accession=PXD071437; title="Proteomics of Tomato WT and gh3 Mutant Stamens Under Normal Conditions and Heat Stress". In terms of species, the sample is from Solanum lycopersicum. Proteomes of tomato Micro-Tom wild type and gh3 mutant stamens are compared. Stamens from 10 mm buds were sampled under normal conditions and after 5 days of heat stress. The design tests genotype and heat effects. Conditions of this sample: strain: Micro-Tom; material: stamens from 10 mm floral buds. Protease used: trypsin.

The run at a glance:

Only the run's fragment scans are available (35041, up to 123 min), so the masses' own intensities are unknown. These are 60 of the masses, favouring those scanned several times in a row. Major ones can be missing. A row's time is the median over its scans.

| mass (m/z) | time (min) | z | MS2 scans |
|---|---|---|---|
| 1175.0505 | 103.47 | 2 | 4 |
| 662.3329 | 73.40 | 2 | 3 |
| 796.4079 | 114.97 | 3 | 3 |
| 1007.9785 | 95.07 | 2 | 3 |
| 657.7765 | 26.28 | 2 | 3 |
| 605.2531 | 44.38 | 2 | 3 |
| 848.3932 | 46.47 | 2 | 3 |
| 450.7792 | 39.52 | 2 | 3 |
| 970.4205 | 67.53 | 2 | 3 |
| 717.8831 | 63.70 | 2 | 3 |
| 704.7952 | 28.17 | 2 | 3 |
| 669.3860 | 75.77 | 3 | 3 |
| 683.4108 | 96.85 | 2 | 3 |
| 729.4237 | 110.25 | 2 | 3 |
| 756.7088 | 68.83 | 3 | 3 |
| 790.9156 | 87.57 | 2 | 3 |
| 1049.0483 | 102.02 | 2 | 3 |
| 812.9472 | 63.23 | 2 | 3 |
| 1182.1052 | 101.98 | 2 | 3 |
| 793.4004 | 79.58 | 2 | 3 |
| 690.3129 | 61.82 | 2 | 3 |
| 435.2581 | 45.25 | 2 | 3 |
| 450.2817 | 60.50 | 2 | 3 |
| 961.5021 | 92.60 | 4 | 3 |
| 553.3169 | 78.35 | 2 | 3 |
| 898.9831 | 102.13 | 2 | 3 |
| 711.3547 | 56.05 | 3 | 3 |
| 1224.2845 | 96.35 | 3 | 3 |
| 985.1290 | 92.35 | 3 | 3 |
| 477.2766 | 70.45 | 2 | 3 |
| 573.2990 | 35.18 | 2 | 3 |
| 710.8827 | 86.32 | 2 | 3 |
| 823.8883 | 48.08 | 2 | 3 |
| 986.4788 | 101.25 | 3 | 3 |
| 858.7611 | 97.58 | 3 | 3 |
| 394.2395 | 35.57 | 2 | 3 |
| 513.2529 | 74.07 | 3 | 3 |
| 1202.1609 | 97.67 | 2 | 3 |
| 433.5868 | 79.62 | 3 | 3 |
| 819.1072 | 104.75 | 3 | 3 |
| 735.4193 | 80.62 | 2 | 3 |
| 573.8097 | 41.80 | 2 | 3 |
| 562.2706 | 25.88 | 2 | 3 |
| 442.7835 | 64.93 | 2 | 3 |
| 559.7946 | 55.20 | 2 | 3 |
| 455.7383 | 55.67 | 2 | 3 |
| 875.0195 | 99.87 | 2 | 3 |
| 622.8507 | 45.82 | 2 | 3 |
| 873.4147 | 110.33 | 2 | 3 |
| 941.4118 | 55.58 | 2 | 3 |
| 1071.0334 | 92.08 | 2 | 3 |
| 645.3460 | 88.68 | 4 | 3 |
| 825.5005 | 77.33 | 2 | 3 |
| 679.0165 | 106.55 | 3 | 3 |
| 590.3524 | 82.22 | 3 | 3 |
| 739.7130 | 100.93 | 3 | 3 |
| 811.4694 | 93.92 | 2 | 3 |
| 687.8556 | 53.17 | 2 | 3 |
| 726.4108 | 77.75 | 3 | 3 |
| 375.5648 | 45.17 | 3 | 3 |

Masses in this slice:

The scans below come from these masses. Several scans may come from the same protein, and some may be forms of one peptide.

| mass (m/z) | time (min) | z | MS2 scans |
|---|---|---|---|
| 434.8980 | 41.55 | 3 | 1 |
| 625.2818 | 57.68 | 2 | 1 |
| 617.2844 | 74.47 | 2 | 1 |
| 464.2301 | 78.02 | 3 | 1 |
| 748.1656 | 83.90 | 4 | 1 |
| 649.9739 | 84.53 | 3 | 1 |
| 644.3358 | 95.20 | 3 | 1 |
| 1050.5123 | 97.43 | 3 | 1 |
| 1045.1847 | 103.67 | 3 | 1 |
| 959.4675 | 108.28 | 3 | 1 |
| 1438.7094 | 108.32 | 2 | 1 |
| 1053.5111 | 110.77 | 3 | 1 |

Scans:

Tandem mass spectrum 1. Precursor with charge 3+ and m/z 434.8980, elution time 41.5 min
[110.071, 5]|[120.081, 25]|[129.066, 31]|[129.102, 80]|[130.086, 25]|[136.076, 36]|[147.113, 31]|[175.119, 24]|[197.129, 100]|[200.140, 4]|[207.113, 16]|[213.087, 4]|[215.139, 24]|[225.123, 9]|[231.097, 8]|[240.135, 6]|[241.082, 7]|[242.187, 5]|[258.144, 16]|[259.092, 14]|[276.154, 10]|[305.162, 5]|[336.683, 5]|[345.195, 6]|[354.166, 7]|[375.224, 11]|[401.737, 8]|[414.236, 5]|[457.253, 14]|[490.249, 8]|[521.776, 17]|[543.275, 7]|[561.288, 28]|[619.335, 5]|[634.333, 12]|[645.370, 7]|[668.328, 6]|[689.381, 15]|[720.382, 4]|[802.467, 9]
Ranking: {"EIEELKADVEK": "99%"}
Assignments: y1-H2O (129.102), y1-NH3 (130.086), y1 (147.113), a2 (215.139), b2-H2O (225.123), y2-H2O (258.144), y2 (276.154), y6-NH3 2+ (336.683), y6 2+ (345.195), b3-H2O (354.166), y3 (375.224), y7 2+ (401.737), internal KADV (414.236), y8-H2O 2+ (457.253), y4 (490.249), y9-H2O 2+ (521.776), y5-H2O (543.275), y5 (561.288), y6 (689.381), y7 (802.467)

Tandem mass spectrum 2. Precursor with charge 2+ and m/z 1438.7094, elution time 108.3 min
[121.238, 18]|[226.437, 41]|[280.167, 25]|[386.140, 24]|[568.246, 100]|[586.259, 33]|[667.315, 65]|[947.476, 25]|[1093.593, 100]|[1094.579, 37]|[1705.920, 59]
Ranking: {"(+42.01)-MDPVTVWGNEPLSTVDPEIHDLIEK": "60%", "something else": "40%"}
Assignments: b3 (386.140), b5-H2O (568.246), b5 (586.259), b6-H2O (667.315), y9 (1093.593), y15 (1705.920)

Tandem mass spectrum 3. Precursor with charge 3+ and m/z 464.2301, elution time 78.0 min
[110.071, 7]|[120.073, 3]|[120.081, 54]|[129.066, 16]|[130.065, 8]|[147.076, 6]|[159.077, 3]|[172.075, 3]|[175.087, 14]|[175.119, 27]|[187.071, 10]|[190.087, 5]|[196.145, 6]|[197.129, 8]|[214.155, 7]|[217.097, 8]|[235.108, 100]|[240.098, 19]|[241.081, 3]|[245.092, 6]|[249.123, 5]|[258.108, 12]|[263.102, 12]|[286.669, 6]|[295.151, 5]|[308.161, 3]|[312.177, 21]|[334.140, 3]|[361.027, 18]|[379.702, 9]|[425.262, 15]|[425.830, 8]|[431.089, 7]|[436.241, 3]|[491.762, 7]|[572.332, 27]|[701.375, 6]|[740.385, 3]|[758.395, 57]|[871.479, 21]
Ranking: {"DFEQIGEFLHR": "99%"}
Assignments: Imm-H (110.071), Imm-F (120.081), internal GE-CO (159.077), y1 (175.119), internal GE (187.071), a2 (235.108), internal EQ-H2O (240.098), b2-H2O (245.092), internal EQ (258.108), b2 (263.102), y4 2+ (286.669), y2-NH3 (295.151), y2 (312.177), internal GEF (334.140), y6 2+ (379.702), y3 (425.262), y7 2+ (436.241), y8-NH3 2+ (491.762), y4 (572.332), y5 (701.375), y6-H2O (740.385), y6 (758.395), y7 (871.479)

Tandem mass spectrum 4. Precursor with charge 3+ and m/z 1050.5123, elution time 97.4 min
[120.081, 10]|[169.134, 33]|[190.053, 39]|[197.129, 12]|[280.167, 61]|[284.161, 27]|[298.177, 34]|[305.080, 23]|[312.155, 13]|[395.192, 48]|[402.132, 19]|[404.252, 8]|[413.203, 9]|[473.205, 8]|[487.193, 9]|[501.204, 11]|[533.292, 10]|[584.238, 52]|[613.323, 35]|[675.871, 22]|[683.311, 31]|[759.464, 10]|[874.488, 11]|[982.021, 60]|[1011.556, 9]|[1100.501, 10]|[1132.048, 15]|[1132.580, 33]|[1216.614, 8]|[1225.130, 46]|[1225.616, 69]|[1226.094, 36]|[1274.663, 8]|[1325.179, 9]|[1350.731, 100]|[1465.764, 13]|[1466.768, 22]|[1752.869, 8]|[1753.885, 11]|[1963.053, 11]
Ranking: {"(+42.01)-M(+15.99)DPVTVWGNEPLSTVDPEIHDLIEKEK": "99%"}
Assignments: internal PV-CO (169.134), b1 (190.053), internal PV (197.129), internal PVT-H2O (280.167), internal PVT (298.177), b2 (305.080), internal DPV (312.155), b3 (402.132), y3 (404.252), internal DPVT (413.203), a4 (473.205), internal WGNE (487.193), b4 (501.204), y4 (533.292), b5-H2O (584.238), internal PLSTVD (613.323), y11 2+ (675.871), b6-H2O (683.311), y6 (759.464), y7 (874.488), y17 2+ (982.021), y8 (1011.556), y21-NH3 2+ (1216.614), y21 2+ (1225.130), y22 2+ (1274.663), y23 2+ (1325.179), y11 (1350.731), y12 (1465.764), y12 isotope (1466.768), y17 (1963.053)

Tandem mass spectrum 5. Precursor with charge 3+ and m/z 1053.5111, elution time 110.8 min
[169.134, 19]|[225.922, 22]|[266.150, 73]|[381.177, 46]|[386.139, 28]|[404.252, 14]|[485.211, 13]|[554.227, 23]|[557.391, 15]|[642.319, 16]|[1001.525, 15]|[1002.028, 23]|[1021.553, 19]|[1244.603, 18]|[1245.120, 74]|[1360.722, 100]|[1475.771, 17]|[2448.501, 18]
Ranking: {"(+42.01)-MDPVSVWGNEPLNTTDPEIFDLIEKEK": "90%"}
Assignments: b3 (386.139), y3 (404.252), b4 (485.211), b5-H2O (554.227), y17 2+ (1001.525), y17 2+ isotope (1002.028), y8 (1021.553), y21 2+ (1244.603), y11 (1360.722), y12 (1475.771)

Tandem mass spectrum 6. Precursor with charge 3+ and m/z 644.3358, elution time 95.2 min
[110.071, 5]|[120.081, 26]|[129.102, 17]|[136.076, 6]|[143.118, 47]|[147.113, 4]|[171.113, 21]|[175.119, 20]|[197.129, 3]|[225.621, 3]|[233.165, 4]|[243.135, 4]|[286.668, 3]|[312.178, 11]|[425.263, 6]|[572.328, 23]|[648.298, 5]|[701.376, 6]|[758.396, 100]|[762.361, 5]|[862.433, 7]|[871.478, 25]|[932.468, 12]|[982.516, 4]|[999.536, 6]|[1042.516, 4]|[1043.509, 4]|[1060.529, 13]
Relative to scan 3, this peptide measures about 540.32 Da heavier. The peaks in common include scan 3's y1, y2, y3, y4, y4 2+, y5, y6 and y7.
Ranking: {"GLLEKDFEQIGEFLHR": "99%"}
Assignments: Imm-H (110.071), Imm-F (120.081), a2 (143.118), b2 (171.113), y1 (175.119), internal LE (243.135), y4 2+ (286.668), y2 (312.178), y3 (425.263), y4 (572.328), y5 (701.376), y6 (758.396), y7 (871.478), b8 (932.468), y8-NH3 (982.516), y8 (999.536), b9-H2O (1042.516), b9-NH3 (1043.509), b9 (1060.529)

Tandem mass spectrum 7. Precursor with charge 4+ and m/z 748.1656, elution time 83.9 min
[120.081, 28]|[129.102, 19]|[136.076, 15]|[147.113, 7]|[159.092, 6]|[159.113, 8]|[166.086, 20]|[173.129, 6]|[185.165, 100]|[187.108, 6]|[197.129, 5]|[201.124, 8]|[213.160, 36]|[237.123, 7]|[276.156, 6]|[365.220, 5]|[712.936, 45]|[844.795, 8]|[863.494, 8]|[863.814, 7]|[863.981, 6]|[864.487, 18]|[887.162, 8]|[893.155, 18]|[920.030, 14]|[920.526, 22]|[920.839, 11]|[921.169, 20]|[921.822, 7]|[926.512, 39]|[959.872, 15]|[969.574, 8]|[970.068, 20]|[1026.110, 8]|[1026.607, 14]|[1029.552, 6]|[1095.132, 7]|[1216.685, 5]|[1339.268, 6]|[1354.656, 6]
Ranking: {"LVTSGTENHLVLWDLRPLGLTGNKVEK": "90%"}
Assignments: y1-H2O (129.102), y1 (147.113), Imm-W (159.092), internal VT-CO (173.129), a2 (185.165), internal VT (201.124), b2 (213.160), y2 (276.156), y13 2+ (712.936), y22 3+ (844.795), y15 2+ (863.494), y23 3+ (863.814), y16 2+ (920.030), y16 2+ isotope (920.526), y25 3+ (926.512), y17 2+ (969.574), y18 2+ (1026.110), y18 2+ isotope (1026.607)

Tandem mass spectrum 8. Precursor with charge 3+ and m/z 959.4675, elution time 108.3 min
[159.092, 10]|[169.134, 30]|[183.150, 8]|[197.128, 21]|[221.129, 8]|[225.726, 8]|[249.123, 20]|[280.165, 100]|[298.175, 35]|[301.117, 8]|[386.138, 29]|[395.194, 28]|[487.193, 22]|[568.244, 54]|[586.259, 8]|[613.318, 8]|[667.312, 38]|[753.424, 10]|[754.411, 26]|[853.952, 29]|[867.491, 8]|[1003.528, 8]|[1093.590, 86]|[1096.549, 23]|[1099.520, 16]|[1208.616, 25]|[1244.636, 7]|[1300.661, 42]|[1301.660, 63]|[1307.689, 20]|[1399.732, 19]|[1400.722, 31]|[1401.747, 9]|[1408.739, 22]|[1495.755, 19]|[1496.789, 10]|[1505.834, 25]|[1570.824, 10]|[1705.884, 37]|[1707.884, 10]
Ranking: {"(+42.01)-MDPVTVWGNEPLSTVDPEIHDLIEK": "90%"}
Assignments: Imm-W (159.092), internal PV-CO (169.134), internal PV (197.128), internal PVT-H2O (280.165), internal PVT (298.175), internal GNE (301.117), b3 (386.138), internal WGNE (487.193), b5-H2O (568.244), b5 (586.259), internal PLSTVD (613.318), b6-H2O (667.312), y6 (754.411), y7 (867.491), y9 (1093.590), y19 2+ (1096.549), y10 (1208.616), y11 (1307.689), y12 (1408.739), y13 (1495.755), y15 (1705.884)

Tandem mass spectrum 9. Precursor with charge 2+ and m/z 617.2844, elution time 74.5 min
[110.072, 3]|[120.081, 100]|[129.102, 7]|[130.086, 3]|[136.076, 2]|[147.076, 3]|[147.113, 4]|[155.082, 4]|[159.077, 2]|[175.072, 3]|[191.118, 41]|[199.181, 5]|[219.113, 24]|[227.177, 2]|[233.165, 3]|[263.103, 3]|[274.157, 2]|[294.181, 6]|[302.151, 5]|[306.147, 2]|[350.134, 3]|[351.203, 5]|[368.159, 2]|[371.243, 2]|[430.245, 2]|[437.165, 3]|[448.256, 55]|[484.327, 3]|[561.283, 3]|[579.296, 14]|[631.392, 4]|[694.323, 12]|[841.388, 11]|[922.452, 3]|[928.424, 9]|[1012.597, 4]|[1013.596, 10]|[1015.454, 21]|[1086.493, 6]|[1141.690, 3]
Ranking: {"FASSFDMPGFK": "99%"}
Assignments: Imm-F (120.081), y1-H2O (129.102), y1-NH3 (130.086), internal SS-CO (147.076), y1 (147.113), internal PG (155.082), internal AS (159.077), internal SS (175.072), a2 (191.118), b2 (219.113), internal FD (263.103), y2 (294.181), internal PGF (302.151), b3 (306.147), internal SFD (350.134), y3 (351.203), y4-H2O (430.245), internal SSFD (437.165), y4 (448.256), y5 (579.296), y6 (694.323), y7 (841.388), y8 (928.424), y9 (1015.454), y10 (1086.493)
Another precursor seems to contribute: ILETHLKPGNLFIVPR, charge 3, m/z 616.37; its peaks: b2 (227.177), y3 (371.243), y4 (484.327), y5 (631.392), y9 (1012.597)

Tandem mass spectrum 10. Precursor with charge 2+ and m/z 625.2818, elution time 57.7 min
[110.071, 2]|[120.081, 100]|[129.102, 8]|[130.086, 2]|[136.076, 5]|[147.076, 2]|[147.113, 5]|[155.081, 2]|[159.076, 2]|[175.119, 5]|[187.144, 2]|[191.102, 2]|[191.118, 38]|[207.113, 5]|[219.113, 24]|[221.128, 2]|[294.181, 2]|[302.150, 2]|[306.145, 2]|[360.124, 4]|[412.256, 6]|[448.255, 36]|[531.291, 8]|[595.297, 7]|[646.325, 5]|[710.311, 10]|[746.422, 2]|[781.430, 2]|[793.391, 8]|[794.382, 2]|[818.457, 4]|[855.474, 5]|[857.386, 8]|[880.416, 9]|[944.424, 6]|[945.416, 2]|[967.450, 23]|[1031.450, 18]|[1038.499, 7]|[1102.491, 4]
Compared with scan 9, the neutral mass is about 15.99 Da heavier. Shared peaks include scan 9's b2, b3, y1, y2 and y4. Shifted by that mass: scan 9's y5 to 595.297, y6 to 710.311, y7 to 857.386, y8 to 944.424, y9 to 1031.450.
Ranking: {"FASSFDM(+15.99)PGFK": "99%"}
Assignments: Imm-F (120.081), y1-H2O (129.102), y1-NH3 (130.086), y1 (147.113), internal PG (155.081), internal AS (159.076), a2 (191.118), b2 (219.113), y2 (294.181), internal PGF (302.150), b3 (306.145), internal DM(+15.99)P (360.124), y4 (448.255), y5-CH4SO (531.291), y5 (595.297), y6 (710.311), y7-CH4SO (793.391), y7 (857.386), y8-CH4SO (880.416), y8 (944.424), y9-CH4SO (967.450), y9 (1031.450), y10 (1102.491)

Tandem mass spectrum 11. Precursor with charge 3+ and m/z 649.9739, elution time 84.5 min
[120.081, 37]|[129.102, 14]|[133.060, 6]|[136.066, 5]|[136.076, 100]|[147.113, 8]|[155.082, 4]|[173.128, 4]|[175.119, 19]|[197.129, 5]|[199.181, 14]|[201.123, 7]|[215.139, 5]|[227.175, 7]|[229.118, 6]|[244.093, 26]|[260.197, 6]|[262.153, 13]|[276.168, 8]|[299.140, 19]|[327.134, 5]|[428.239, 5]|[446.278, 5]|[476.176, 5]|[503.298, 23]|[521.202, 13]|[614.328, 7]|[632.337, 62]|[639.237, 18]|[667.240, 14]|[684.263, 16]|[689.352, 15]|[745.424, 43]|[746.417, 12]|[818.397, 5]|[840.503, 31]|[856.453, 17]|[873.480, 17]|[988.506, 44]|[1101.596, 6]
Ranking: {"YYGGNEYIDQIENLTR": "99%"}
Assignments: Imm-Y (136.076), y1 (175.119), internal LT-H2O (197.129), internal ID-CO (201.123), internal LT (215.139), internal ID (229.118), internal NE (244.093), y2 (276.168), a2 (299.140), b2 (327.134), y7-H2O 2+ (428.239), y4 (503.298), y5-H2O (614.328), y5 (632.337), b6-NH3 (667.240), b6 (684.263), y6 (745.424), y7-NH3 (856.453), y7 (873.480), y8 (988.506), y9 (1101.596)

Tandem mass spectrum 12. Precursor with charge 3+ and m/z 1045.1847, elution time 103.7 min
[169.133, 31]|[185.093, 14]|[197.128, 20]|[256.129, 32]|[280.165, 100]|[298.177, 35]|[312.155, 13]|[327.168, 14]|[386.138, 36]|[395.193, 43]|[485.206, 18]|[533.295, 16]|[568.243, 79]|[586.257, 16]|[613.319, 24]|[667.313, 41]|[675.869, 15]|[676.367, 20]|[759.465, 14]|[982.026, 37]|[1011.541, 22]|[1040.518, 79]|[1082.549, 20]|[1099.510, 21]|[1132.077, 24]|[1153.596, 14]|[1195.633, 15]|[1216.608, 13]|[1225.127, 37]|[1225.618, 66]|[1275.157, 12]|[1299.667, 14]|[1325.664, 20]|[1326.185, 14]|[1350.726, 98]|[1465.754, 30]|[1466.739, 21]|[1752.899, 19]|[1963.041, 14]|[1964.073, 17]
Against scan 4, the neutral mass is about 15.98 Da lighter. Recurring here: that scan's y6, y8, y11, y11 2+, y12, y17, y17 2+ and y21 2+. Moved by the same mass: that scan's b3 to 386.138.
Ranking: {"(+42.01)-MDPVTVWGNEPLSTVDPEIHDLIEKEK": "90%"}
Assignments: internal PV-CO (169.133), internal PV (197.128), internal PVT-H2O (280.165), internal PVT (298.177), internal DPV (312.155), b3 (386.138), b4 (485.206), y4 (533.295), b5-H2O (568.243), b5 (586.257), internal PLSTVD (613.319), b6-H2O (667.313), y11 2+ (675.869), y11 2+ isotope (676.367), y6 (759.465), y17 2+ (982.026), y8 (1011.541), y20 2+ (1132.077), y21-NH3 2+ (1216.608), y21 2+ (1225.127), y21 2+ isotope (1225.618), y11 (1350.726), y12 (1465.754), y15 (1752.899), y17 (1963.041)

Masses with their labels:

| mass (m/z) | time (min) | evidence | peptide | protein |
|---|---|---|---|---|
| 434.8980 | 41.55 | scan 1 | EIEELKADVEK | a variant or close relative of Serine hydroxymethyltransferase (A0A3Q7GNF6) |
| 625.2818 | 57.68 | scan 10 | FASSFDM(+15.99)PGFK | a variant or close relative of Serine hydroxymethyltransferase (A0A3Q7GNF6) |
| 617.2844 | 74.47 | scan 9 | FASSFDMPGFK | a variant or close relative of Serine hydroxymethyltransferase (A0A3Q7GNF6) |
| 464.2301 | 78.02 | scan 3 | DFEQIGEFLHR | a variant or close relative of Serine hydroxymethyltransferase (A0A3Q7GNF6) |
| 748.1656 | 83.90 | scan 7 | LVTSGTENHLVLWDLRPLGLTGNKVEK | a variant or close relative of Serine hydroxymethyltransferase (A0A3Q7GNF6) |
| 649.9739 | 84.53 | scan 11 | YYGGNEYIDQIENLTR | Serine hydroxymethyltransferase (A0A3Q7GNF6) |
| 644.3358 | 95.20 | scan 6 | GLLEKDFEQIGEFLHR | a variant or close relative of Serine hydroxymethyltransferase (A0A3Q7GNF6) |
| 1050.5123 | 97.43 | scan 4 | (+42.01)-M(+15.99)DPVTVWGNEPLSTVDPEIHDLIEKEK | Serine hydroxymethyltransferase (A0A3Q7GNF6) |
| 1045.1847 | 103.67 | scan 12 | (+42.01)-MDPVTVWGNEPLSTVDPEIHDLIEKEK | Serine hydroxymethyltransferase (A0A3Q7GNF6) |
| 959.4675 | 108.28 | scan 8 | (+42.01)-MDPVTVWGNEPLSTVDPEIHDLIEK | Serine hydroxymethyltransferase (A0A3Q7GNF6) |
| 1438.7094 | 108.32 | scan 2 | (+42.01)-MDPVTVWGNEPLSTVDPEIHDLIEK (uncertain) | Serine hydroxymethyltransferase (A0A3Q7GNF6), if the peptide is right |
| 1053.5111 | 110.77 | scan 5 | (+42.01)-MDPVSVWGNEPLNTTDPEIFDLIEKEK | a variant or close relative of Serine hydroxymethyltransferase (A0A3Q7GNF6) |

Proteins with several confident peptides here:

- Scans 1, 3, 4, 5, 6, 7, 8, 9, 10, 11 and 12: 9 peptides of Serine hydroxymethyltransferase (LOC101256090, A0A3Q7GNF6) or of its close relatives. Scan 2 may belong here too.